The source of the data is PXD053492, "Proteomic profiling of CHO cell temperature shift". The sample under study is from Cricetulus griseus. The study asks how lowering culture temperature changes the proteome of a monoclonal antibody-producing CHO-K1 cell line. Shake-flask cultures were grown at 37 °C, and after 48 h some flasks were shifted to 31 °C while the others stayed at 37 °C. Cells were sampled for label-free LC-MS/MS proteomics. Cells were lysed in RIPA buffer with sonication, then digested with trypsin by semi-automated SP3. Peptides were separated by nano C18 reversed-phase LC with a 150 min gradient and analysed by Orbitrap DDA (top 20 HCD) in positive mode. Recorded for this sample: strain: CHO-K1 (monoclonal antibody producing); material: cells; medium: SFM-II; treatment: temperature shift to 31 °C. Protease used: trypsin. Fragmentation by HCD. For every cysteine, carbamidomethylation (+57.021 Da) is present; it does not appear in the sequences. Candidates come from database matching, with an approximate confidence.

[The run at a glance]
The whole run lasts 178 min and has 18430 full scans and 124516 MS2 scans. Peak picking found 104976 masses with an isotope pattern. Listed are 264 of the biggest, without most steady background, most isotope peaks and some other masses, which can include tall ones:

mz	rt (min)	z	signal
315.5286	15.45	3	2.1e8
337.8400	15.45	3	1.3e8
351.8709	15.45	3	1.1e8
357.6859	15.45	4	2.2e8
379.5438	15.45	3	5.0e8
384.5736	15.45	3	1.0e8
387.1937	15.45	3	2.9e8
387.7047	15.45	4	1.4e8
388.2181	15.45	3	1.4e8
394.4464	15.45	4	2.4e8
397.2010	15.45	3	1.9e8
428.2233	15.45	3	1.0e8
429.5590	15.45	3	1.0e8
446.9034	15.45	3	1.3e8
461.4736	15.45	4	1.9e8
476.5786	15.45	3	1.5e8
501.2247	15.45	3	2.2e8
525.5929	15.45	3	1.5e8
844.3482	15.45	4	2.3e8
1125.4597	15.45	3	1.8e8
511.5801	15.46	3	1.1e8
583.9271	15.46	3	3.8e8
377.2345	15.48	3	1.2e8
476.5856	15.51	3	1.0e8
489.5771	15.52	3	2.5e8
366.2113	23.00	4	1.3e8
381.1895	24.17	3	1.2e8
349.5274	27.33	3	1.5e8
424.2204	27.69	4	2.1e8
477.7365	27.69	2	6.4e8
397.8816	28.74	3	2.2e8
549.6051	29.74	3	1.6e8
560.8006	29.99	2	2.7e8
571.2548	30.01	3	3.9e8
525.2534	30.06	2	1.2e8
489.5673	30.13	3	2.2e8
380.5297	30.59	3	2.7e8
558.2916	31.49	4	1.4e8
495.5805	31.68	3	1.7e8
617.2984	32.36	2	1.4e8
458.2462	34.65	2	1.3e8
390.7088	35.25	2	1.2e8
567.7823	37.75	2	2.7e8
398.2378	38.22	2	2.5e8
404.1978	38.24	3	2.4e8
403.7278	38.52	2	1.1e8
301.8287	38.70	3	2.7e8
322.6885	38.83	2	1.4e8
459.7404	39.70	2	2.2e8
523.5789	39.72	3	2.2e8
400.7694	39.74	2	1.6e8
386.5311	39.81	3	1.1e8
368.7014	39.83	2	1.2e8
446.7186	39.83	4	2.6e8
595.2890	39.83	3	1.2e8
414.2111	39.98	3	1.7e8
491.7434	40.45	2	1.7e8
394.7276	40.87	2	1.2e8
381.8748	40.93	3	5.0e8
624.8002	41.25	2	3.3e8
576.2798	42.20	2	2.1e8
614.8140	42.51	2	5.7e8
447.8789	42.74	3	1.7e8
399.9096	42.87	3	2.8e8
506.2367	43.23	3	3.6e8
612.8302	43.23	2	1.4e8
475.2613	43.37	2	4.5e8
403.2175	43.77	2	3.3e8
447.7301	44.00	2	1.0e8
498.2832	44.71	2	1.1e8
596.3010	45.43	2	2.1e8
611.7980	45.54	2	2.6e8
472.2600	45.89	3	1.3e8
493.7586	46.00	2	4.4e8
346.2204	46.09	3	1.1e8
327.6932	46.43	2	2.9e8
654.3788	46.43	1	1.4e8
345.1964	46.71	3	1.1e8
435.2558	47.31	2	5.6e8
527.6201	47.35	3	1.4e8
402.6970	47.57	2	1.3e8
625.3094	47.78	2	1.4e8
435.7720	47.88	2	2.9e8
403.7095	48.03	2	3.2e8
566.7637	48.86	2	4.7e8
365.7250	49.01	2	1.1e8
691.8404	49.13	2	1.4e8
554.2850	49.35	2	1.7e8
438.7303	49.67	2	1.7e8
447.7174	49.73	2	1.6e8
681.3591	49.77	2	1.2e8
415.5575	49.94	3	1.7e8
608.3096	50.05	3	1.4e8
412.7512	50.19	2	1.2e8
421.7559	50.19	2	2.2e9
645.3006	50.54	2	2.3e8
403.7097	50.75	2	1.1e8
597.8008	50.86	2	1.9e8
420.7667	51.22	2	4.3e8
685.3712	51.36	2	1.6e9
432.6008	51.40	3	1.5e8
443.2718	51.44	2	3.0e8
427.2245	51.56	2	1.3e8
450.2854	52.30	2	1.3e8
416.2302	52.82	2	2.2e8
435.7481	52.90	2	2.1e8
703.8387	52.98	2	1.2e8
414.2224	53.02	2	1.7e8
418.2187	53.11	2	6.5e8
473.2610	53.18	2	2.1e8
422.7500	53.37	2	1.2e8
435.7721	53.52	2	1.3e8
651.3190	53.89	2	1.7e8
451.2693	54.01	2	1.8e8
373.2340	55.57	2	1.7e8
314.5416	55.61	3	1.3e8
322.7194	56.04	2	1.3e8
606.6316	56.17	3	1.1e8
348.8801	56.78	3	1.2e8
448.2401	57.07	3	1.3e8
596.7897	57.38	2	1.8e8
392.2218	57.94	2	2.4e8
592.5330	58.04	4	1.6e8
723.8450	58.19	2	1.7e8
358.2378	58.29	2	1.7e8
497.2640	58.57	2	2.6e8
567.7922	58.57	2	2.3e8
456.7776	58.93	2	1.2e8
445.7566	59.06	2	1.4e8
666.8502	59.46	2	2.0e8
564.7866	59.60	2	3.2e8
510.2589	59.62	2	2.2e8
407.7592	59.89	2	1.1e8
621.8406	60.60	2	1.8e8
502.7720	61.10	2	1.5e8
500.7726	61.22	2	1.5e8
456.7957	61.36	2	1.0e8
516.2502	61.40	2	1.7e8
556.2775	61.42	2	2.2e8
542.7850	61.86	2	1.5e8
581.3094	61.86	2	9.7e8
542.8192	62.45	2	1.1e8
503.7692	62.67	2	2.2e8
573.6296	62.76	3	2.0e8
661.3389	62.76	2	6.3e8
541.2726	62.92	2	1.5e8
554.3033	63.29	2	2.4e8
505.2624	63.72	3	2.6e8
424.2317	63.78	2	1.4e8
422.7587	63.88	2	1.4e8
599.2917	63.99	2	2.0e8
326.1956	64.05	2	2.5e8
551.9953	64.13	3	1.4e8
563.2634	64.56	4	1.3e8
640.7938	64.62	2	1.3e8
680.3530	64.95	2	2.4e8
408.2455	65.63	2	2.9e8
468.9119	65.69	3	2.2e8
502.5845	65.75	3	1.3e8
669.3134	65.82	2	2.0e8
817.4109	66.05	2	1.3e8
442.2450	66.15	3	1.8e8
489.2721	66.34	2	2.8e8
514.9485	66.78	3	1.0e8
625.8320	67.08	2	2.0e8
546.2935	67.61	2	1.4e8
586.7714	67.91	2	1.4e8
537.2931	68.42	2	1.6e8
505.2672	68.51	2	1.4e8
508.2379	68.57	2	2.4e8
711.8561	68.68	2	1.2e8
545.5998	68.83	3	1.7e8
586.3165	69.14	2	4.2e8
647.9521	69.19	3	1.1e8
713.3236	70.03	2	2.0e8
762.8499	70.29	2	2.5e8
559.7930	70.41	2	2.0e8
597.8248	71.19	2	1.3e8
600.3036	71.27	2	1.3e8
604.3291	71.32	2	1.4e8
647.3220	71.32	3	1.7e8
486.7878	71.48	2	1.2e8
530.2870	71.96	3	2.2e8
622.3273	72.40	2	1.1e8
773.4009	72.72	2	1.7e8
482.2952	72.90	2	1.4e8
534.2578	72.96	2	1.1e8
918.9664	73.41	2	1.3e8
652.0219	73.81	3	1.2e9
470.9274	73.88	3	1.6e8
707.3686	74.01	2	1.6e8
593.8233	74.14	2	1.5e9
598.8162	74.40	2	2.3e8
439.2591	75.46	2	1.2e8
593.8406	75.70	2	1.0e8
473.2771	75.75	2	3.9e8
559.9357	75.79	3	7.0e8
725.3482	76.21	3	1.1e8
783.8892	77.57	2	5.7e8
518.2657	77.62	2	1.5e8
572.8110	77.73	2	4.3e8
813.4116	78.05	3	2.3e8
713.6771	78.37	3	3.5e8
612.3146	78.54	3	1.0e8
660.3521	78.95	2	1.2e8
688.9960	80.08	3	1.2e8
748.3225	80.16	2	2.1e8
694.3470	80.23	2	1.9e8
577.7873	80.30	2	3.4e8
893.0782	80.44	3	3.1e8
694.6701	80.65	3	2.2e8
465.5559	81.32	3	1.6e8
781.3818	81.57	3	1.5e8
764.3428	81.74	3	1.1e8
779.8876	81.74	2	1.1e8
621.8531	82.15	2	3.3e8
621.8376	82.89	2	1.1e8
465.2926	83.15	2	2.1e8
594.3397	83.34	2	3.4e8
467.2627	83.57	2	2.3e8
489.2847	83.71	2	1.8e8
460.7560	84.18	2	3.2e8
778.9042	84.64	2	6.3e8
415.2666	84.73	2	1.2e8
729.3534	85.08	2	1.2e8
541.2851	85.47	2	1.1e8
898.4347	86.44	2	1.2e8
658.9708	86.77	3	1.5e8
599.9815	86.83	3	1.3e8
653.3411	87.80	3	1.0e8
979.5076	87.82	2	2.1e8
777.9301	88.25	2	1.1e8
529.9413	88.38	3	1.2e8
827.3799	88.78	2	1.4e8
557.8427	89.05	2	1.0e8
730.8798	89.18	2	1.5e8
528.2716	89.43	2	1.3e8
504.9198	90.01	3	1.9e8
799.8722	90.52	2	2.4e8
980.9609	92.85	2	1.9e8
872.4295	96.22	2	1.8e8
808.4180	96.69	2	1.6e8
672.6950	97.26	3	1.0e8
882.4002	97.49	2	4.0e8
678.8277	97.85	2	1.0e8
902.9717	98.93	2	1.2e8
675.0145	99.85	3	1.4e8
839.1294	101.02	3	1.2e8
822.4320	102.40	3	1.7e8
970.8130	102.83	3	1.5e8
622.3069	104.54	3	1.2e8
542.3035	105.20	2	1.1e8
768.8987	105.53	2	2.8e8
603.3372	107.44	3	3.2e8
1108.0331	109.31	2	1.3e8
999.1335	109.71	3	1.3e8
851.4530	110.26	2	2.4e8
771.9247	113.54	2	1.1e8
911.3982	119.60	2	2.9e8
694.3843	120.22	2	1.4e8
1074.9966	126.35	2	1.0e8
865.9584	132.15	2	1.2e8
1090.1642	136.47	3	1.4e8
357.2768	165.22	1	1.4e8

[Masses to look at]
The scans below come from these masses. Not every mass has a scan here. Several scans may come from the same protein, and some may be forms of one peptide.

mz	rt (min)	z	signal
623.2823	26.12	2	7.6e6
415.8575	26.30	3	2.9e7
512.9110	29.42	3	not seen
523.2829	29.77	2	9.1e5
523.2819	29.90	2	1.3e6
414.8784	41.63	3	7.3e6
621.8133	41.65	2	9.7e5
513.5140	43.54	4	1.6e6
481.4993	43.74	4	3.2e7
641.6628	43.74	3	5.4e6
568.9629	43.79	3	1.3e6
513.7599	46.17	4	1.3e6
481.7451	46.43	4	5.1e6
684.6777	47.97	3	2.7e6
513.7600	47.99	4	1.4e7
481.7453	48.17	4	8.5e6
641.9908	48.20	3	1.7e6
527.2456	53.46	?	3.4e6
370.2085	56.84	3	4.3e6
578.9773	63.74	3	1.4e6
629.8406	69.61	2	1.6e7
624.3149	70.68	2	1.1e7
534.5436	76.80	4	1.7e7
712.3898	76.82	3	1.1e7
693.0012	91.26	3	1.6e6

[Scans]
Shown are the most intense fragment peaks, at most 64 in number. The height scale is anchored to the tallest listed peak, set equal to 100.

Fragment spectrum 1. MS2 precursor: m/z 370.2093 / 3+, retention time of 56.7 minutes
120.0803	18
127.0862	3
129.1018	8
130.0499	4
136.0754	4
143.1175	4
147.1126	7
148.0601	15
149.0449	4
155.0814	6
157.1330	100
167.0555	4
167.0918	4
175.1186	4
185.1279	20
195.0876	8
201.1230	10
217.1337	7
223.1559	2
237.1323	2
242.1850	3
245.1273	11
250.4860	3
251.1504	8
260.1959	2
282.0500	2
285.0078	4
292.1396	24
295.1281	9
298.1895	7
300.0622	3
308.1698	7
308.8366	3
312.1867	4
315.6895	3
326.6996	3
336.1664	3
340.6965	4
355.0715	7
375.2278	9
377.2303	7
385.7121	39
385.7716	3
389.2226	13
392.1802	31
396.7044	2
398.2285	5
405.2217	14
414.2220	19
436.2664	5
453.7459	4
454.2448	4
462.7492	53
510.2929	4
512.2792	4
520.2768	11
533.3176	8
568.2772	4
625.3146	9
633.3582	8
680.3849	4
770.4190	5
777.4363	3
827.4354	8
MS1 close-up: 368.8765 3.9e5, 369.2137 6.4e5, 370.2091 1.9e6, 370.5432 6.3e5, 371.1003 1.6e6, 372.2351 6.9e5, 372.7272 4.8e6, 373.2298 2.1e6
Top candidate: ALPGHLKPFE
Conf.: high, 99%
Close rivals: none found
Labelled peaks:
m/z 157.13: a2
m/z 462.75: y8++
m/z 385.71: y6++
m/z 392.18: y3
m/z 292.14: internal PGH
m/z 185.13: b2
m/z 414.22: y7++
m/z 120.08: Imm-F
m/z 148.06: y1
m/z 405.22: y7-H2O++
m/z 520.28: y4
m/z 245.13: internal PF
m/z 295.13: y2
m/z 251.15: internal HL
m/z 633.36: y5
m/z 195.09: internal GH
m/z 533.32: internal PGHLK
m/z 827.44: y7
m/z 308.17: internal GHL
m/z 217.13: internal PF-CO
m/z 155.08: internal PG
m/z 770.42: y6
m/z 436.27: internal GHLK
m/z 130.05: y1-H2O
m/z 454.24: y8-H2O++ iso1
m/z 453.75: y8-H2O++
m/z 167.09: internal GH-CO
m/z 127.09: internal PG-CO
m/z 242.19: internal LK
m/z 308.84: y8+++
m/z 223.16: internal HL-CO

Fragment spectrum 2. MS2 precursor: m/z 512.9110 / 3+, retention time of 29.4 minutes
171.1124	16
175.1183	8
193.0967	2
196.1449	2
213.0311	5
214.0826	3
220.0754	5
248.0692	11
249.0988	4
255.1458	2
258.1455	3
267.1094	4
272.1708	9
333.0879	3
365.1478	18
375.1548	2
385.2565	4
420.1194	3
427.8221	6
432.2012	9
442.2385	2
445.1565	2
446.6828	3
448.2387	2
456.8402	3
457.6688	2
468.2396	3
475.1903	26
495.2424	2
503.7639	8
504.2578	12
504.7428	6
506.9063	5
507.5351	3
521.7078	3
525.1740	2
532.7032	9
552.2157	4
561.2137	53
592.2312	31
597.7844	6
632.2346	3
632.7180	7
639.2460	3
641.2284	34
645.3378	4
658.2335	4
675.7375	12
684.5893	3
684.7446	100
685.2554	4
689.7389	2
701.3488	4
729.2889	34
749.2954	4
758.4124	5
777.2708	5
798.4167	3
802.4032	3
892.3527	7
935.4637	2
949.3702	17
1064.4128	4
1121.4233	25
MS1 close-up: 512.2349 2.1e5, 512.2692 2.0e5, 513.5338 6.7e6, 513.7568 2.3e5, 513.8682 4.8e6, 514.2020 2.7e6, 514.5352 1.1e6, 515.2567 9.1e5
Top candidate: QDVCVHDLQAHSK
Conf.: fairly high, 90%
Close rivals: none found
Labelled peaks:
m/z 597.78: y10++
m/z 506.91: parent-H2O+++
m/z 468.24: y8++
m/z 935.46: y8
m/z 442.24: y4
Likely interfering peptide: GISCGDGYHCCPR (3+, m/z 513.53): b2 171.11, y1 175.12, b3 258.15, y2 272.17, y3 432.20, y4 592.23, y5 729.29, y6 892.35, y7 949.37, y9 1121.42

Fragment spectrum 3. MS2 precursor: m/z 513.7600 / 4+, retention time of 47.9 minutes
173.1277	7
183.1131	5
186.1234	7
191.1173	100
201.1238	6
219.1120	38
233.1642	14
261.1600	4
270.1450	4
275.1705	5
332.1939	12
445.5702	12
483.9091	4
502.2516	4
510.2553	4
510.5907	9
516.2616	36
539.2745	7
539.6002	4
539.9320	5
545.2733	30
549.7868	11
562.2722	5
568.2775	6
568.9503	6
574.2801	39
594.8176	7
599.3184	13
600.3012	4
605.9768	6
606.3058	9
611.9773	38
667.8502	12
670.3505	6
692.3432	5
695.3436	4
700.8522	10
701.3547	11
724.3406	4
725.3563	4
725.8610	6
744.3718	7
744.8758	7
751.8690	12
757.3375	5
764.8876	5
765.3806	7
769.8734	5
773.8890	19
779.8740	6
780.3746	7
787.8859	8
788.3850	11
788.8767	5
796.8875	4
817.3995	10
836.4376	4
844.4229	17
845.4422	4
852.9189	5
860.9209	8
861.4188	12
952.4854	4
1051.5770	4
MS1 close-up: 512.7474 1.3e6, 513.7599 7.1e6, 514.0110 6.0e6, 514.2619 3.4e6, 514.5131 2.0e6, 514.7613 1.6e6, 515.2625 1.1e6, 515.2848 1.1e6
Top candidate: AFLSSPDHVNRPINGN[+0.9840]GKQ
Conf.: low, 50%
Close rivals: AFLSSPDHVNRPIN[+0.9840]GNGKQ, low, 40%; AFLSSPDHVN[+0.9840]RPINGNGKQ, very low, 5%
The peaks do not settle the modification site.
Labelled peaks for the leading candidate:
m/z 191.12: a2
m/z 574.28: b16+++
m/z 219.11: b2
m/z 611.98: y17+++
m/z 516.26: y14+++
m/z 545.27: y15+++
m/z 773.89: y14++
m/z 233.16: internal FL-CO
m/z 599.32: y11++
m/z 332.19: b3
m/z 861.42: b16++ iso1
m/z 667.85: y12++
m/z 445.57: y12+++
m/z 549.79: y10++
m/z 817.40: y15++
m/z 860.92: b16++
m/z 186.12: internal GK
m/z 765.38: y14-NH3++
m/z 173.13: internal LS-CO
m/z 201.12: internal LS
m/z 725.86: y13++ iso1
m/z 275.17: y2
m/z 764.89: y14-H2O++
m/z 183.11: internal LS-H2O
m/z 725.36: y13++
m/z 483.91: y13+++
m/z 261.16: internal FL

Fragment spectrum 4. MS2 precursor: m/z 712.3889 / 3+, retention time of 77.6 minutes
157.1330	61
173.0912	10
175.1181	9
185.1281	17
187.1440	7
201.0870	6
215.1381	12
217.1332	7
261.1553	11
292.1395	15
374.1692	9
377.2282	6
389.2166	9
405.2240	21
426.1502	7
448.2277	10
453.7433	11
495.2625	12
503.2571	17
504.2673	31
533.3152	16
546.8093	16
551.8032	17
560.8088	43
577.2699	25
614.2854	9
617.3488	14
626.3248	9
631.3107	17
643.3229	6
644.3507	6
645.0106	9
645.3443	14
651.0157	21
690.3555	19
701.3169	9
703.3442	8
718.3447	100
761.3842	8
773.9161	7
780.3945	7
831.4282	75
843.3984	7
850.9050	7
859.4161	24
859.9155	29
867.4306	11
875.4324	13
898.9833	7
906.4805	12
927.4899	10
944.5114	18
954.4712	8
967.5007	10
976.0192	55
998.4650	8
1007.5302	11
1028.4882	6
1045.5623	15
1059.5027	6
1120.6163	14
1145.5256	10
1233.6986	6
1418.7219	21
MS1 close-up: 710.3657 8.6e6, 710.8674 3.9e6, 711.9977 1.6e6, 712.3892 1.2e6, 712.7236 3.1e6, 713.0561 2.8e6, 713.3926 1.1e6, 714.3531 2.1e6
Against scan 1, this peptide measures about 1026.54 Da heavier. The peaks in common include scan 1's b2. Shifted by that mass, divided by the ion's charge: that scan's y3 to 1418.72 (y13 here), y6++ to 898.98 (y16++ here), y7++ to 927.49 (y17++ here), y8++ to 976.02 (y18++ here), y8+++ to 651.02 (y18+++ here).
Top candidate: ALPGHLKPFETLLSQNQGGK
Conf.: high, 99%
Close rivals: none found
Labelled peaks:
m/z 718.34: y7
m/z 831.43: y8
m/z 157.13: a2
m/z 976.02: y18++
m/z 651.02: y18+++
m/z 405.22: internal LPGH
m/z 1418.72: y13
m/z 944.51: y9
m/z 185.13: b2
m/z 631.31: y6
m/z 503.26: y5
m/z 533.32: internal PGHLK
m/z 1045.56: y10
m/z 292.14: internal PGH
m/z 215.14: internal TL
m/z 261.16: y3
m/z 967.50: y18-NH3++
m/z 927.49: y17++
m/z 389.22: y4
m/z 701.32: y7-NH3
m/z 614.29: y6-NH3
m/z 374.17: internal PFE
m/z 773.92: y14++
m/z 898.98: y16++
m/z 187.14: internal TL-CO
m/z 644.35: b12-NH3++
Likely interfering peptide: EATDPRPYEAENAIESWR (3+, m/z 712.00): y1 175.12, b2 201.09, y3 448.23, y4 577.27, y5 690.36, y7 875.43

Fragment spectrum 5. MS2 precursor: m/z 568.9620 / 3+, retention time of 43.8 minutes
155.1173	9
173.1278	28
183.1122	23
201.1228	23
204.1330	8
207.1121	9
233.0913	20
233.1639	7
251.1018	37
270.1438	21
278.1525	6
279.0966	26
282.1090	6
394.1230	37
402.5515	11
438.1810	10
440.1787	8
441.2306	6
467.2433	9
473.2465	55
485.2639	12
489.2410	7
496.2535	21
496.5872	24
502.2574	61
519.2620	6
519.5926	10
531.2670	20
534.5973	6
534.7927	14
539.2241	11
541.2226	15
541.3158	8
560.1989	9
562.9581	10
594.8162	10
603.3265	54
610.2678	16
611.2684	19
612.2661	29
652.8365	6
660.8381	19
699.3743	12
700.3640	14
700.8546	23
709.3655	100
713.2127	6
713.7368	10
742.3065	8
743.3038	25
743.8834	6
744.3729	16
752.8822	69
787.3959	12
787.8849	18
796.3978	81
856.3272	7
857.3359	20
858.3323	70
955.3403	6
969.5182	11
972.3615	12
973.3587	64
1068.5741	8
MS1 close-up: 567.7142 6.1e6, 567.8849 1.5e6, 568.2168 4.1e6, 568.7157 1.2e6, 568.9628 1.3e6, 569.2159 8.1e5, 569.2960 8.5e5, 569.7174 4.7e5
Top candidate: LSSPDHVNRPINGNGK
Conf.: high, 99%
Close rivals: none found
Labelled peaks:
m/z 709.37: y13++
m/z 796.40: y15++
m/z 752.88: y14++
m/z 502.26: y14+++
m/z 473.25: y13+++
m/z 603.33: y11++
m/z 173.13: a2
m/z 201.12: b2
m/z 700.85: y13-NH3++
m/z 183.11: b2-H2O
m/z 270.14: b3-H2O
m/z 531.27: y15+++
m/z 660.84: y12++
m/z 787.88: y15-NH3++
m/z 744.37: y14-NH3++
m/z 700.36: y13-H2O++
m/z 534.79: y10++
m/z 699.37: y7
m/z 485.26: y9++
m/z 787.40: y15-H2O++
m/z 969.52: y9
m/z 594.82: y11-NH3++
m/z 562.96: parent-H2O+++
m/z 1068.57: y10
m/z 204.13: y2
m/z 489.24: y5
m/z 743.88: y14-H2O++

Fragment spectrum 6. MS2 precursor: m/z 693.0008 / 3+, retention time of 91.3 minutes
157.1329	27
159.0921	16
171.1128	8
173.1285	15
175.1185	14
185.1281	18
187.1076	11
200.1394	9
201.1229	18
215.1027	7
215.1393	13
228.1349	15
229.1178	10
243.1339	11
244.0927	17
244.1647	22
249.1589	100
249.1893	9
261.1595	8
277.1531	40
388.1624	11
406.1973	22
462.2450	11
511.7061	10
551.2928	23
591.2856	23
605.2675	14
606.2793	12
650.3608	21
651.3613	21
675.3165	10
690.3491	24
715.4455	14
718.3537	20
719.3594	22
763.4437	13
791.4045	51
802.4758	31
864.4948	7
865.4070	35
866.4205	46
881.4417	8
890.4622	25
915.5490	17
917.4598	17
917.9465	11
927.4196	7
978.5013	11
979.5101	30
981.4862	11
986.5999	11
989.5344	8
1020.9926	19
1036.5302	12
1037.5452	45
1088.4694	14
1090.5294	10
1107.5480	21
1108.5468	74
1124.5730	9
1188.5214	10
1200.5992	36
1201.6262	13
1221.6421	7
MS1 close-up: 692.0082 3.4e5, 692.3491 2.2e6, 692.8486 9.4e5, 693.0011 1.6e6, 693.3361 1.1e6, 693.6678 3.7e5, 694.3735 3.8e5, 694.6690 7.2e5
Top candidate: DQGQSWKEEVVTVETWR
Conf.: high, 99%
Close rivals: none found
Labelled peaks:
m/z 791.40: y6
m/z 890.46: y7
m/z 690.35: y5
m/z 591.29: y4
m/z 244.09: b2
m/z 917.46: y15++
m/z 159.09: Imm-W
m/z 1088.47: b9
m/z 175.12: y1
m/z 462.25: y3
m/z 981.49: y16++
m/z 989.53: y8

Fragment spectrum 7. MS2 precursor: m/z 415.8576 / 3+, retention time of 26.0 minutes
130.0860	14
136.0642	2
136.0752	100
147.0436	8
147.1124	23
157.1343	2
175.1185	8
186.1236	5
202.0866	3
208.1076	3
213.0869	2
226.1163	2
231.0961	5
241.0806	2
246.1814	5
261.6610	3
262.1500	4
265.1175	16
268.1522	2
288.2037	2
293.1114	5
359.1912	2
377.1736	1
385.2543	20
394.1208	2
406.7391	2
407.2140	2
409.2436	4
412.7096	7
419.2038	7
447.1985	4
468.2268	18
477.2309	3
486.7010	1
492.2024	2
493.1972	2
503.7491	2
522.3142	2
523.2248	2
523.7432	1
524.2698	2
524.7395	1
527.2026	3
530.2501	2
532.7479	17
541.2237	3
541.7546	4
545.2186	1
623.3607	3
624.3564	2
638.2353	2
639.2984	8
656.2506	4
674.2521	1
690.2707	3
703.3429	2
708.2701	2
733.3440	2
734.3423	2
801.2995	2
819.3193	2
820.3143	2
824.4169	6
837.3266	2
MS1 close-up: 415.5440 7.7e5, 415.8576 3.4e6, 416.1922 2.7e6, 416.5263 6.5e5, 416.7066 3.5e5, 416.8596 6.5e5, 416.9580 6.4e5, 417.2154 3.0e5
Top candidate: YEEGKDDYVK
Conf.: high, 99%
Close rivals: none found
Labelled peaks:
m/z 136.08: Imm-Y
m/z 147.11: y1
m/z 468.23: y8-H2O++
m/z 532.75: y9-H2O++
m/z 265.12: a2
m/z 130.09: y1-NH3
m/z 639.30: y5
m/z 412.71: y7++
m/z 824.42: y7
m/z 293.11: b2
m/z 246.18: y2
m/z 186.12: internal GK
m/z 409.24: y3
m/z 541.75: y9++
m/z 541.22: b9-H2O++
m/z 477.23: y8++
m/z 524.27: y4
m/z 837.33: b7
m/z 394.12: internal DDY
m/z 819.32: b7-H2O

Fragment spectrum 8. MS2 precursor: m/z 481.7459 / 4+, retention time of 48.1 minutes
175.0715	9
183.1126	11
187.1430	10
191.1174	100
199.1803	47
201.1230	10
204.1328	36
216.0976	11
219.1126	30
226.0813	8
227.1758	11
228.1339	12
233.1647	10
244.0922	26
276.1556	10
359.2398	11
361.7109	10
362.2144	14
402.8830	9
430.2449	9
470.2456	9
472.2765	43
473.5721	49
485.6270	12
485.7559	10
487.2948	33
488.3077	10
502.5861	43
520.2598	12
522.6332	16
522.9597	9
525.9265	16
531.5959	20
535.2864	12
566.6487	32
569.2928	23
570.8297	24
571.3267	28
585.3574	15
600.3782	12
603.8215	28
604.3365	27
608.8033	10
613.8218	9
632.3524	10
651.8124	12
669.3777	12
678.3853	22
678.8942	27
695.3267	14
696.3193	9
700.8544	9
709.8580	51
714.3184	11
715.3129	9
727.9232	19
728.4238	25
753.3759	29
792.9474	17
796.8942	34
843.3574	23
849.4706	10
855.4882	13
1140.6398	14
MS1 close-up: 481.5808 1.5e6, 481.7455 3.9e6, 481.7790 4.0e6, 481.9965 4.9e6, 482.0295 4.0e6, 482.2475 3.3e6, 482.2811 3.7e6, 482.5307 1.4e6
Top candidate: AFLSSPDHVNRPINGN[+0.9840]GK
Conf.: low, 60%
Close rivals: AFLSSPDHVNRPIN[+0.9840]GNGK, very low, 20%; AFLSSPDHVN[+0.9840]RPINGNGK, very low, 5%
The peaks do not settle the modification site.
Labelled peaks for the leading candidate:
m/z 191.12: a2
m/z 709.86: y13++
m/z 473.57: y13+++
m/z 502.59: y14+++
m/z 204.13: y2
m/z 796.89: y15++
m/z 219.11: b2
m/z 753.38: y14++
m/z 603.82: y11++
m/z 569.29: y16+++
m/z 531.60: y15+++
m/z 535.29: y10++
m/z 485.76: y9++
m/z 700.85: y13-H2O++
m/z 402.88: y11+++

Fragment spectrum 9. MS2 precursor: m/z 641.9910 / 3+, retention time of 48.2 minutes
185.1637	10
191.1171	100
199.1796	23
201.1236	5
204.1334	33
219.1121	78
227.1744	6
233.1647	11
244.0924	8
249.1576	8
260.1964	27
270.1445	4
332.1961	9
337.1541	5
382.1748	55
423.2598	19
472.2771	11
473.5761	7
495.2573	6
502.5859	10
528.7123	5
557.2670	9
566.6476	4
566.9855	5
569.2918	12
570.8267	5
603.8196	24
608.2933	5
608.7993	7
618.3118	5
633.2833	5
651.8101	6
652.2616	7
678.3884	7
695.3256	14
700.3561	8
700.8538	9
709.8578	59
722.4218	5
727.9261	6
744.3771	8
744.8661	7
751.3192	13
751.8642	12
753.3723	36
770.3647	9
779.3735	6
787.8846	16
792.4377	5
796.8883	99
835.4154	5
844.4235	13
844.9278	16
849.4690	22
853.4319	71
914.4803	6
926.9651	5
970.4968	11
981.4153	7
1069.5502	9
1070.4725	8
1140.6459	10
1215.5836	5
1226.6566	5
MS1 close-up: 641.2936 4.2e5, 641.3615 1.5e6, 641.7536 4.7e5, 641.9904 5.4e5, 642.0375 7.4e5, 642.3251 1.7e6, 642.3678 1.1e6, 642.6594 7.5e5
Top candidate: AFLSSPDHVNRPINGN[+0.9840]GK
Conf.: medium, 75%
Close rivals: AFLSSPDHVNRPIN[+0.9840]GNGK, very low, 20%
The peaks do not settle the modification site.
Labelled peaks for the leading candidate:
m/z 191.12: a2
m/z 796.89: y15++
m/z 219.11: b2
m/z 853.43: y16++
m/z 709.86: y13++
m/z 753.37: y14++
m/z 204.13: y2
m/z 603.82: y11++
m/z 844.93: y16-H2O++ iso1
m/z 787.88: y15-H2O++
m/z 844.42: y16-H2O++
m/z 569.29: y16+++
m/z 970.50: y9
m/z 700.85: y13-H2O++
m/z 332.20: b3
m/z 700.36: y7
m/z 744.87: y14-NH3++
m/z 618.31: y17+++
m/z 926.97: y17++
m/z 201.12: internal LS

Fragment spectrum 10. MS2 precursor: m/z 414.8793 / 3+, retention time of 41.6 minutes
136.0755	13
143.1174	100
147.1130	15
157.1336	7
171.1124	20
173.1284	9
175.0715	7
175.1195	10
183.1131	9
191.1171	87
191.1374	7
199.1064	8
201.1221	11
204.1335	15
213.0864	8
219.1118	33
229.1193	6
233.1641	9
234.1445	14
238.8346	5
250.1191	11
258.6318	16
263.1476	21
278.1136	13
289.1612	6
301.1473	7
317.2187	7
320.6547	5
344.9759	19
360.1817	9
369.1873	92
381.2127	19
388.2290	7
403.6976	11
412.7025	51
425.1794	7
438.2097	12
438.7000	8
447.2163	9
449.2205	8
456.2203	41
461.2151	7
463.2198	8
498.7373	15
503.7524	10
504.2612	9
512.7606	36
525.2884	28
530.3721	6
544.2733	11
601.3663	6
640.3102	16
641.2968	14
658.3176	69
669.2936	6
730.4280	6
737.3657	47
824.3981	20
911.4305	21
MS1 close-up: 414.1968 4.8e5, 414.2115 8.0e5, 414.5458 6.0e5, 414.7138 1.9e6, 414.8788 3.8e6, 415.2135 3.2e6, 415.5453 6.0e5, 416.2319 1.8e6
Top candidate: AFLSSPDHVNR
Conf.: high, 99%
Close rivals: none found
Labelled peaks:
m/z 369.19: y6++
m/z 191.12: a2
m/z 412.70: y7++
m/z 737.37: y6
m/z 456.22: y8++
m/z 512.76: y9++
m/z 219.11: b2
m/z 525.29: y4
m/z 911.43: y8
m/z 263.15: y4++
m/z 824.40: y7
m/z 640.31: y5
m/z 403.70: y7-H2O++
m/z 201.12: internal LS
m/z 175.12: y1
m/z 503.75: y9-H2O++
m/z 183.11: internal LS-H2O
m/z 173.13: internal LS-CO
m/z 447.22: y8-H2O++
m/z 360.18: y6-H2O++
m/z 213.09: internal PD
m/z 388.23: y3
m/z 175.07: internal SS
m/z 289.16: y2

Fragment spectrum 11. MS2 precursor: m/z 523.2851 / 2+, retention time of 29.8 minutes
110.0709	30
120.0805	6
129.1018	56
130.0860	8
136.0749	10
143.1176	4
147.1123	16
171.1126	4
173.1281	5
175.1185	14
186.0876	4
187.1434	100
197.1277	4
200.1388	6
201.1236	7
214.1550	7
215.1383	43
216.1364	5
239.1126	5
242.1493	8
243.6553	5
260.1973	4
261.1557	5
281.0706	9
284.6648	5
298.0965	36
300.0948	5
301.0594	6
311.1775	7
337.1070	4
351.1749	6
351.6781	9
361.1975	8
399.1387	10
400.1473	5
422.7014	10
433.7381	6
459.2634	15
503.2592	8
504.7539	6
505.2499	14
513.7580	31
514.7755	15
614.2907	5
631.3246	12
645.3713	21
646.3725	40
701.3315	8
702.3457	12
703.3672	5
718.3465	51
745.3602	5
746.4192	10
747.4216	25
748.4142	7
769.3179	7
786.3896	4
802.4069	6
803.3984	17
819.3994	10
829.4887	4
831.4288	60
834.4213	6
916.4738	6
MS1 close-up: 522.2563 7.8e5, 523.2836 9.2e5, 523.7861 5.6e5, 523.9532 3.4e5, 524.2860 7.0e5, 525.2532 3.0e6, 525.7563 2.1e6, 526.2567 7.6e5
Compared with scan 4, this peptide measures about 1089.59 Da lighter. The peaks in common include that scan's y3, y5, y7 and y8.
Top candidate: TLLSQNQGGK
Conf.: high, 99%
Close rivals: none found
Labelled peaks:
m/z 187.14: a2
m/z 831.43: y8
m/z 129.10: y1-H2O
m/z 718.35: y7
m/z 215.14: b2
m/z 147.11: y1
m/z 514.78: parent-NH3++
m/z 130.09: y1-NH3
m/z 503.26: y5
m/z 614.29: y6-NH3
m/z 261.16: y3
m/z 197.13: b2-H2O

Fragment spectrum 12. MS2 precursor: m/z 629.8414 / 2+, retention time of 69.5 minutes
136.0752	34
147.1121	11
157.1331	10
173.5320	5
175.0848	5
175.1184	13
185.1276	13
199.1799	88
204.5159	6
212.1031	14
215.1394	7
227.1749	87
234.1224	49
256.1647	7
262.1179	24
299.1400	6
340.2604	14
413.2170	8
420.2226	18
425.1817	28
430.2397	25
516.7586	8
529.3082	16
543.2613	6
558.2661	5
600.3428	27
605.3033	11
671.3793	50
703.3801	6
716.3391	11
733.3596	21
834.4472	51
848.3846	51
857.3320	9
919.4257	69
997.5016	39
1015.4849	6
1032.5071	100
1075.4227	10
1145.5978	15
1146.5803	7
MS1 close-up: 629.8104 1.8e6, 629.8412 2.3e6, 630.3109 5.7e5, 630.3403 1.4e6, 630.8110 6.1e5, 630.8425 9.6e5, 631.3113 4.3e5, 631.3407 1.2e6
Top candidate: ILLADQGQSWK
Conf.: high, 99%
Close rivals: none found
Labelled peaks:
m/z 1032.51: y9
m/z 199.18: a2
m/z 227.17: b2
m/z 919.43: y8
m/z 848.38: y7
m/z 733.36: y6
m/z 420.22: y3
m/z 1145.60: y10
m/z 340.26: b3
m/z 185.13: internal LA
m/z 605.30: y5
m/z 716.34: y6-NH3
m/z 147.11: y1
m/z 157.13: internal LA-CO
m/z 516.76: y9++
m/z 1015.48: y9-NH3

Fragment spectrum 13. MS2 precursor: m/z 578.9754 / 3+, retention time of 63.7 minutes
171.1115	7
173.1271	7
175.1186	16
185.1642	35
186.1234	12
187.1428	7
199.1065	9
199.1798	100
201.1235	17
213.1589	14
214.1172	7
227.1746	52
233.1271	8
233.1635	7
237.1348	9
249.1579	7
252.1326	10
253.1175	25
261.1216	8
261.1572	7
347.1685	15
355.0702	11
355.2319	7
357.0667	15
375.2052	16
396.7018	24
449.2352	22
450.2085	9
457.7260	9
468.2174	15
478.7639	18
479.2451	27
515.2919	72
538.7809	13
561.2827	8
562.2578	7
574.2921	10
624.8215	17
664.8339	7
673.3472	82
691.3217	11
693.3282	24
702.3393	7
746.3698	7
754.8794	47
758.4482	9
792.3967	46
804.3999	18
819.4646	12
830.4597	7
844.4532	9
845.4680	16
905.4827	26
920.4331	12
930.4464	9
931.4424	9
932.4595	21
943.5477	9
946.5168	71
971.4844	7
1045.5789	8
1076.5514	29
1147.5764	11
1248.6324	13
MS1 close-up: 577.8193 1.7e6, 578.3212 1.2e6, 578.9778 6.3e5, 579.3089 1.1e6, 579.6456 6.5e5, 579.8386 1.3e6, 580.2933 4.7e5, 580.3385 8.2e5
Top candidate: IIYPTAPSRPYTPMK
Conf.: fairly high, 90%
Close rivals: none found
Labelled peaks:
m/z 199.18: a2
m/z 673.35: y12++
m/z 227.17: b2
m/z 754.88: y13++
m/z 1076.55: y9
m/z 449.24: y12+++
m/z 624.82: y11++
m/z 375.21: y3
m/z 1248.63: y11
m/z 538.78: y9++
m/z 574.29: y10++
m/z 664.83: y12-NH3++
m/z 746.37: y13-NH3++

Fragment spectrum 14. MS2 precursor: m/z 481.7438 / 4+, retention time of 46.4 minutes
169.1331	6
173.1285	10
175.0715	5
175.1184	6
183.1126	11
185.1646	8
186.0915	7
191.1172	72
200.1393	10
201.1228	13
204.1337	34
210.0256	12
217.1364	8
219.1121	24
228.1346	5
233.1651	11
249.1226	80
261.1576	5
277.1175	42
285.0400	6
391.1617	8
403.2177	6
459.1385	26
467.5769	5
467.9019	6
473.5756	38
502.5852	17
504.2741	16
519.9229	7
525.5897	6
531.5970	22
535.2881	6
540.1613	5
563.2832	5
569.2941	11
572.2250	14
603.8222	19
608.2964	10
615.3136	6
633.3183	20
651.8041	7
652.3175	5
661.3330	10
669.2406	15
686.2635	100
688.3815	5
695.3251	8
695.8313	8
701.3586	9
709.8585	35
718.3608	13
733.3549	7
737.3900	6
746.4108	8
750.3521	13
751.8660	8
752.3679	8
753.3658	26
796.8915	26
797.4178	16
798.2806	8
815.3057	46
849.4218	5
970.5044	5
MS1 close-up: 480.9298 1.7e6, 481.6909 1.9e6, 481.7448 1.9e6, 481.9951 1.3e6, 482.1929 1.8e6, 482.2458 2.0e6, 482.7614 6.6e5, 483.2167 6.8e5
Top candidate: AFLSSPDHVNRPINGN[+0.9840]GK
Conf.: low, 40%
Close rivals: AFLSSPDHVNRPIN[+0.9840]GNGK, very low, 30%; AFLSSPDHVN[+0.9840]RPINGNGK, very low, 25%
The peaks do not settle the modification site.
Labelled peaks for the leading candidate:
m/z 191.12: a2
m/z 473.58: y13+++
m/z 709.86: y13++
m/z 204.13: y2
m/z 753.37: y14++
m/z 796.89: y15++
m/z 219.11: b2
m/z 531.60: y15+++
m/z 603.82: y11++
m/z 502.59: y14+++
m/z 569.29: y16+++
m/z 661.33: b12++
m/z 535.29: y10++
m/z 970.50: y9

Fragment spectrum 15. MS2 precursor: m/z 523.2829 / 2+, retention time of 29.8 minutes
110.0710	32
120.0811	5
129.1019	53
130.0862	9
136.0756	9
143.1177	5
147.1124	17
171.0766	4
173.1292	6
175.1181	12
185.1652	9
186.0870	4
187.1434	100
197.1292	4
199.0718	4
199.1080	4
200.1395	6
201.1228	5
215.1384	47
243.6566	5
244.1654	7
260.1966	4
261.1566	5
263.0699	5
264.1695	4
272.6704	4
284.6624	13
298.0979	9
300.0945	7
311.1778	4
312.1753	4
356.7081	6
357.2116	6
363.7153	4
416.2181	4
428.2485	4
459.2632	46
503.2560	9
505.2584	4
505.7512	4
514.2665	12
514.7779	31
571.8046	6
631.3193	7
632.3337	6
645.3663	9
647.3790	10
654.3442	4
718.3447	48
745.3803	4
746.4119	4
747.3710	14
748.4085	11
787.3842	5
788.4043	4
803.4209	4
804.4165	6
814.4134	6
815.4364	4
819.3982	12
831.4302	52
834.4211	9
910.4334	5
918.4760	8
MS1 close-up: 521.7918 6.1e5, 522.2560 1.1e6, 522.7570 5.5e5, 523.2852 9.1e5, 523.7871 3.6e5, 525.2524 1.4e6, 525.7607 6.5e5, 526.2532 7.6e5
The same precursor as scan 11 and at about the same time. Recurring here: scan 11's b2, y1, y3, y5, y7 and y8.
Top candidate: TLLSQNQGGK
Conf.: high, 99%
Close rivals: none found
Labelled peaks:
m/z 187.14: a2
m/z 129.10: y1-H2O
m/z 831.43: y8
m/z 718.34: y7
m/z 215.14: b2
m/z 147.11: y1
m/z 130.09: y1-NH3
m/z 503.26: y5
m/z 631.32: y6
m/z 173.13: internal LS-CO
m/z 261.16: y3
m/z 201.12: internal LS
m/z 186.09: internal QG
m/z 416.22: y8++
m/z 197.13: b2-H2O

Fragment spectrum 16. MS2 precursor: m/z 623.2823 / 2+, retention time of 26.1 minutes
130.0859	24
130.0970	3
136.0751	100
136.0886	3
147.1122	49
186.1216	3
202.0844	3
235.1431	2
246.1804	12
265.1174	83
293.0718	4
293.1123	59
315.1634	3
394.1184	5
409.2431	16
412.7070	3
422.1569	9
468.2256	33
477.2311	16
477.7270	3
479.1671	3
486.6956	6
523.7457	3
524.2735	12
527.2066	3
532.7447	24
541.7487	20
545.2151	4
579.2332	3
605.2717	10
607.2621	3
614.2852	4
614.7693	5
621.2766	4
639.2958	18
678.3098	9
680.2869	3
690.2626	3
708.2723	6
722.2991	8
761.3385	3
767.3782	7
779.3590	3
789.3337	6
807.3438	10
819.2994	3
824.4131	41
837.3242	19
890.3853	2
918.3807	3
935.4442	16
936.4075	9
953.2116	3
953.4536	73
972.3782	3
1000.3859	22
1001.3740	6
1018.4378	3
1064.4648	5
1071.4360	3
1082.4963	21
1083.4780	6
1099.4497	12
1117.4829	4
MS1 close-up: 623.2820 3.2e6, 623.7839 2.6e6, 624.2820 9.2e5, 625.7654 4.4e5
Same neutral mass as scan 7, at another charge and at about the same time. Recurring here: that scan's y2, y3, y4, y5, y7, y7++, y8++ and y9++.
Top candidate: YEEGKDDYVK
Conf.: high, 99%
Close rivals: none found
Labelled peaks:
m/z 136.08: Imm-Y
m/z 265.12: a2
m/z 953.45: y8
m/z 293.11: b2
m/z 147.11: y1
m/z 824.41: y7
m/z 468.23: y8-H2O++
m/z 130.09: y1-NH3
m/z 532.74: y9-H2O++
m/z 1000.39: b8
m/z 1082.50: y9
m/z 541.75: y9++
m/z 837.32: b7
m/z 639.30: y5
m/z 409.24: y3
m/z 477.23: y8++
m/z 935.44: y8-H2O
m/z 1099.45: b9
m/z 524.27: y4
m/z 246.18: y2
m/z 422.16: b3
m/z 722.30: b6
m/z 614.77: parent-NH3++
m/z 412.71: y7++
m/z 315.16: internal EGK
m/z 186.12: internal GK

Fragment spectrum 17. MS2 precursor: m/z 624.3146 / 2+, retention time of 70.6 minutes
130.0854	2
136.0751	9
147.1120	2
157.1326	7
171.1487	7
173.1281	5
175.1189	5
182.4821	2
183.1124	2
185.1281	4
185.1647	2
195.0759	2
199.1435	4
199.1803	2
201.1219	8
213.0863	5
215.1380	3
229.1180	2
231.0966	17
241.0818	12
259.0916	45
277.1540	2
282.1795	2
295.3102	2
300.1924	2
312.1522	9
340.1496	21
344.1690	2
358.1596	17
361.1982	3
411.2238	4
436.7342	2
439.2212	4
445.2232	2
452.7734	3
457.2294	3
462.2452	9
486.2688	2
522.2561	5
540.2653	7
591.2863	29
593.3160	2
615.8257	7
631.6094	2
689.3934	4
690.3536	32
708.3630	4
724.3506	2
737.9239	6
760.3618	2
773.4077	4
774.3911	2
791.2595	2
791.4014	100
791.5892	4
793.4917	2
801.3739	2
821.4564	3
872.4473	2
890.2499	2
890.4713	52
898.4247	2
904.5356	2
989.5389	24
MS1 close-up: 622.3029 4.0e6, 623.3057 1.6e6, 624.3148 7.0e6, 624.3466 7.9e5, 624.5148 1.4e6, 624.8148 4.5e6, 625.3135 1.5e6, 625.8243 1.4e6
Against scan 6, the neutral mass is about 829.37 Da lighter. Recurring here: scan 6's y1, y3, y4, y5, y6, y7 and y8.
Top candidate: EEVVTVETWR
Conf.: high, 99%
Close rivals: none found
Labelled peaks:
m/z 791.40: y6
m/z 890.47: y7
m/z 259.09: b2
m/z 690.35: y5
m/z 591.29: y4
m/z 989.54: y8
m/z 340.15: b3-H2O
m/z 358.16: b3
m/z 231.10: a2
m/z 241.08: b2-H2O
m/z 462.25: y3
m/z 201.12: internal VT
m/z 171.15: internal VV-CO
m/z 540.27: b5-H2O
m/z 175.12: y1
m/z 173.13: internal VT-CO
m/z 199.14: internal VV
m/z 439.22: b4-H2O
m/z 457.23: b4
m/z 361.20: y2
m/z 486.27: y8-H2O++
m/z 282.18: internal VVT-H2O
m/z 300.19: internal VVT
m/z 436.73: y7-H2O++
m/z 183.11: internal VT-H2O
m/z 344.17: y2-NH3
m/z 445.22: y3-NH3
m/z 229.12: internal EV

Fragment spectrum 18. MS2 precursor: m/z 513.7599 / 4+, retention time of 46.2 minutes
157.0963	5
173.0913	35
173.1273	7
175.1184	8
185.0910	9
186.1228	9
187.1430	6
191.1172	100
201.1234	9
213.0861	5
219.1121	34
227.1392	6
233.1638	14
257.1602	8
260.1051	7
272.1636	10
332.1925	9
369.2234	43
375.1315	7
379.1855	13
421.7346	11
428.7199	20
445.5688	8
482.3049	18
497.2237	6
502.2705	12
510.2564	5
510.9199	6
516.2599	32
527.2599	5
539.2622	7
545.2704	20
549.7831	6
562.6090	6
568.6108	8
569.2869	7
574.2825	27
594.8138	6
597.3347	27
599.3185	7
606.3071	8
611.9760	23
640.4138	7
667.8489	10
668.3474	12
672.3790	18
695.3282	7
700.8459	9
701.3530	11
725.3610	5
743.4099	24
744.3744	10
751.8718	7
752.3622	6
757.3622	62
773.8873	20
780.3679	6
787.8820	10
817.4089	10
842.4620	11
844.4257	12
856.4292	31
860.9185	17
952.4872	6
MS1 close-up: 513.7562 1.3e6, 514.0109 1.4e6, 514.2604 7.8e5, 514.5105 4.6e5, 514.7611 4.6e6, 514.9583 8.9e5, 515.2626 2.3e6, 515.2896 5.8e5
Top candidate: AFLSSPDHVNRPIN[+0.9840]GNGKQ
Conf.: low, 50%
Close rivals: AFLSSPDHVNRPINGN[+0.9840]GKQ, low, 40%; AFLSSPDHVN[+0.9840]RPINGNGKQ, very low, 5%
The peaks do not settle the modification site.
Labelled peaks for the leading candidate:
m/z 191.12: a2
m/z 219.11: b2
m/z 516.26: y14+++
m/z 574.28: b16+++
m/z 611.98: y17+++
m/z 545.27: y15+++
m/z 773.89: y14++
m/z 860.92: b16++
m/z 668.35: y12++ iso1
m/z 817.41: y15++
m/z 667.85: y12++
m/z 332.19: b3
m/z 445.57: y12+++
m/z 257.16: y2-H2O
m/z 599.32: y11++
m/z 549.78: y10++
m/z 725.36: y13++

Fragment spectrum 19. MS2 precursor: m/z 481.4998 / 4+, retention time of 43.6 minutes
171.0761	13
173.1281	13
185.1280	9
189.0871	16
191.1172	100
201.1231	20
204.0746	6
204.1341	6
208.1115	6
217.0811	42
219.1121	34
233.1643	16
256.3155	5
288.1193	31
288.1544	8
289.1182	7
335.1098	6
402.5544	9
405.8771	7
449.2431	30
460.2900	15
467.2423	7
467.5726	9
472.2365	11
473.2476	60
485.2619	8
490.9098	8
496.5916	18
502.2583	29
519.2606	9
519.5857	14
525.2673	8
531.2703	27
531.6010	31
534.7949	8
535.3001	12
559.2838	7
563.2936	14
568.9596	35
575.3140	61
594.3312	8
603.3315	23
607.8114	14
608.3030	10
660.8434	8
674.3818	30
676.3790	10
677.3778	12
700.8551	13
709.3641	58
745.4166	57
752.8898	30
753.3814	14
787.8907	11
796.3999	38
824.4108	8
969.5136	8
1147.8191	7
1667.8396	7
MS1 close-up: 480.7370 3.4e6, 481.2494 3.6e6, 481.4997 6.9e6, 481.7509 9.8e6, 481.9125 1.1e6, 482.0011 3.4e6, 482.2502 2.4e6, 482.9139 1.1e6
Against scan 5, the neutral mass is about 218.11 Da heavier. Shared peaks include scan 5's y11++, y12++, y13++, y13+++, y14++, y14+++, y15++ and y15+++.
Top candidate: AFLSSPDHVNRPINGNGK
Conf.: high, 99%
Close rivals: none found
Labelled peaks:
m/z 191.12: a2
m/z 473.25: y13+++
m/z 709.36: y13++
m/z 796.40: y15++
m/z 568.96: y16+++
m/z 219.11: b2
m/z 531.60: y15+++ iso1
m/z 752.89: y14++
m/z 502.26: y14+++
m/z 531.27: y15+++
m/z 603.33: y11++
m/z 201.12: internal LS
m/z 173.13: internal LS-CO
m/z 700.86: y13-NH3++
m/z 787.89: y15-NH3++
m/z 402.55: y11+++
m/z 534.79: y10++
m/z 660.84: y12++
m/z 969.51: y9
m/z 485.26: y9++
m/z 288.15: internal LSS
m/z 204.13: y2

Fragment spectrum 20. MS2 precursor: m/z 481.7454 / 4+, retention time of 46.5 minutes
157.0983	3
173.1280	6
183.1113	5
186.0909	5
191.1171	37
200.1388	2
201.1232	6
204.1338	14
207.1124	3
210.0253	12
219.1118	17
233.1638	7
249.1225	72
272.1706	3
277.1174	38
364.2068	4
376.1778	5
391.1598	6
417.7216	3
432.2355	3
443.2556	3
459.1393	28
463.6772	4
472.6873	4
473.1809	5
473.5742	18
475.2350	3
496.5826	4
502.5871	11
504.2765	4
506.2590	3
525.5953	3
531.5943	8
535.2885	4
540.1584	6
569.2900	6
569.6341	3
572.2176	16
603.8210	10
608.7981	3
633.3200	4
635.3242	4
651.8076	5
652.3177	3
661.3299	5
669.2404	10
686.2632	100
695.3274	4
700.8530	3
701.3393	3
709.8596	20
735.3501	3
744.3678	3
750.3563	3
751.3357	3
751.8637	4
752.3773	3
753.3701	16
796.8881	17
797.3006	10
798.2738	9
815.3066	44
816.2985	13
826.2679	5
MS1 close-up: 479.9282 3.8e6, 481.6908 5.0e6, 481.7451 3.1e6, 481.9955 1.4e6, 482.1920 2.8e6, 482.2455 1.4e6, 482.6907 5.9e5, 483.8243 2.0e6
Compared with scan 19, the neutral mass is about 0.98 Da heavier. Recurring here: that scan's b2 and y2. Moved by the same mass, divided by the ion's charge: that scan's y10++ to 535.29, y11++ to 603.82, y13++ to 709.86, y13+++ to 473.57, y14++ to 753.37.
Top candidate: AFLSSPDHVNRPINGN[+0.9840]GK
Conf.: fairly high, 90%
Close rivals: AFLSSPDHVNRPIN[+0.9840]GNGK, very low, 5%
The peaks do not settle the modification site.
Labelled peaks for the leading candidate:
m/z 191.12: a2
m/z 709.86: y13++
m/z 473.57: y13+++
m/z 796.89: y15++
m/z 219.11: b2
m/z 753.37: y14++
m/z 204.13: y2
m/z 502.59: y14+++
m/z 603.82: y11++
m/z 531.59: y15+++
m/z 569.29: y16+++
m/z 376.18: y4
m/z 661.33: b12++
m/z 535.29: y10++
m/z 701.34: y13-NH3++
m/z 744.37: y14-H2O++
m/z 700.85: y13-H2O++
m/z 506.26: b5

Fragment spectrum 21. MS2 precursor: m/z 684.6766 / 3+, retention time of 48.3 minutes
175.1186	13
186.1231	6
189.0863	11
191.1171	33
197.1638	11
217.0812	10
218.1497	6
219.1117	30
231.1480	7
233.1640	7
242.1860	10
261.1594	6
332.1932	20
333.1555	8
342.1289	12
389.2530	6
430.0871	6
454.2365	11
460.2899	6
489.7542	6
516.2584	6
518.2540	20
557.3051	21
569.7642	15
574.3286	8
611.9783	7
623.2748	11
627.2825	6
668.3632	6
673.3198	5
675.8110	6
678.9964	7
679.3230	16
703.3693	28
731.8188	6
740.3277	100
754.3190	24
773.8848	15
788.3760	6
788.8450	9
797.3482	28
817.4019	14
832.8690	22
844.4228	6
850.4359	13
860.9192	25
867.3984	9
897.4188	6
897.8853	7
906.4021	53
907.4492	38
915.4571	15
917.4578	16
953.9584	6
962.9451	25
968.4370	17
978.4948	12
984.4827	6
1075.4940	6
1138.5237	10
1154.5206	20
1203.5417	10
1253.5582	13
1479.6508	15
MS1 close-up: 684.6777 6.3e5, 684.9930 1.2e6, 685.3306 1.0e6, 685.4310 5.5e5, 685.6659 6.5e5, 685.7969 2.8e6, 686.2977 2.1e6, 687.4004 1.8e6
Top candidate: AFLSSPDHVNRPINGN[+0.9840]GKQ
Conf.: low, 45%
Close rivals: AFLSSPDHVNRPIN[+0.9840]GNGKQ, very low, 15%; AFLSSPDHVNRPINGNGKQ[+0.9840], very low, 10%
The peaks do not settle the modification site.
Labelled peaks for the leading candidate:
m/z 191.12: a2
m/z 219.11: b2
m/z 860.92: b16++
m/z 332.19: b3
m/z 917.46: y17++
m/z 773.88: y14++
m/z 817.40: y15++
m/z 611.98: y17+++
m/z 679.00: parent-NH3+++

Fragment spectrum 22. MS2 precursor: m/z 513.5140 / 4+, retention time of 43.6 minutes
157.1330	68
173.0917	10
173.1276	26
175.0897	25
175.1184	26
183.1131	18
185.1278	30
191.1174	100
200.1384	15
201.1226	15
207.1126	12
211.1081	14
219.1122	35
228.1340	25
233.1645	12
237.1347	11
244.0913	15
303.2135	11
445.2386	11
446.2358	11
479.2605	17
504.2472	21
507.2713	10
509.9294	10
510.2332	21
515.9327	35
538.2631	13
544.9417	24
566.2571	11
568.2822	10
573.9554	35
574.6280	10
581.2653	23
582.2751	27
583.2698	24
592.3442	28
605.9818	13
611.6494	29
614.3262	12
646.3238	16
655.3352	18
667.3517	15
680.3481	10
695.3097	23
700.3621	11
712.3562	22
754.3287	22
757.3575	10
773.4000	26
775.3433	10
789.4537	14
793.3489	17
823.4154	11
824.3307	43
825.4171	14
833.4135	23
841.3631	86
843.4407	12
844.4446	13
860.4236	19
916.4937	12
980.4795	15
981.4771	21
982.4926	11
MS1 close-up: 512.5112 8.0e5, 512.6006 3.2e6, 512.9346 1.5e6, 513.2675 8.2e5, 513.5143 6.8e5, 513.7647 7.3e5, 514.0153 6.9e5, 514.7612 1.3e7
Relative to scan 19, the neutral mass is about 128.06 Da heavier. Recurring here: that scan's b2. Moved by the same mass, divided by the ion's charge: scan 19's y11++ to 667.35 (y12++ here), y11+++ to 445.24 (y12+++ here), y13++ to 773.40 (y14++ here), y13+++ to 515.93 (y14+++ here), y14+++ to 544.94 (y15+++ here).
Top candidate: AFLSSPDHVNRPINGNGKQ
Conf.: fairly high, 90%
Close rivals: none found
Labelled peaks:
m/z 191.12: a2
m/z 515.93: y14+++
m/z 219.11: b2
m/z 573.96: b16+++
m/z 611.65: y17+++
m/z 773.40: y14++
m/z 544.94: y15+++
m/z 860.42: b16++
m/z 667.35: y12++
m/z 446.24: y4
m/z 445.24: y12+++

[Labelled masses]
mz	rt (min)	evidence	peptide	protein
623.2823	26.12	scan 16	YEEGKDDYVK	Gstp1
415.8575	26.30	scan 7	YEEGKDDYVK	Gstp1
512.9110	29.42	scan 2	QDVCVHDLQAHSK	a variant or close relative of Tbl1xr1
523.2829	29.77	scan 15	TLLSQNQGGK	Gstp1
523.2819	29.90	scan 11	TLLSQNQGGK	Gstp1
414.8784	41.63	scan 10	AFLSSPDHVNR	Gstp1
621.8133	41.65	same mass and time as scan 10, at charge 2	AFLSSPDHVNR	Gstp1
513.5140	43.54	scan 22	AFLSSPDHVNRPINGNGKQ	Gstp1
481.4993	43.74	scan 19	AFLSSPDHVNRPINGNGK	Gstp1
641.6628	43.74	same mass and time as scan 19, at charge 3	AFLSSPDHVNRPINGNGK	Gstp1
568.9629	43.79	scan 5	LSSPDHVNRPINGNGK	Gstp1
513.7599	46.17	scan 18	AFLSSPDHVNRPIN[+0.9840]GNGKQ (site uncertain)	Gstp1
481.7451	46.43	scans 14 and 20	AFLSSPDHVNRPINGN[+0.9840]GK (site uncertain)	Gstp1
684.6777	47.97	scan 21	AFLSSPDHVNRPINGN[+0.9840]GKQ (only a guess)	Gstp1, if the peptide is right
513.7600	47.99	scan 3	AFLSSPDHVNRPINGN[+0.9840]GKQ (site uncertain)	Gstp1
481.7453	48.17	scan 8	AFLSSPDHVNRPINGN[+0.9840]GK (site uncertain)	Gstp1
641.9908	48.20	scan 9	AFLSSPDHVNRPINGN[+0.9840]GK (site uncertain)	Gstp1
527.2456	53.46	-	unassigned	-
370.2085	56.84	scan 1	ALPGHLKPFE	Gstp1
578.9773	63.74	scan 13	IIYPTAPSRPYTPMK	Lyplal1
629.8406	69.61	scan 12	ILLADQGQSWK	Gstp1
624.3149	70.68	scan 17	EEVVTVETWR	Gstp1
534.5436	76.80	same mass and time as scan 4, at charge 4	ALPGHLKPFETLLSQNQGGK	Gstp1
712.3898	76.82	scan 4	ALPGHLKPFETLLSQNQGGK	Gstp1
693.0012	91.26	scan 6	DQGQSWKEEVVTVETWR	Gstp1

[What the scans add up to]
- Scans 1, 3, 4, 5, 6, 7, 8, 9, 10, 11, 12, 14, 15, 16, 17, 18, 19, 20 and 22: 11 peptides of Glutathione S-transferase (Gstp1, A0A8C2MT86). These scans cover residues 20-40, 112-141 and 192-210 of its 210 residues. Scan 21 may belong here too.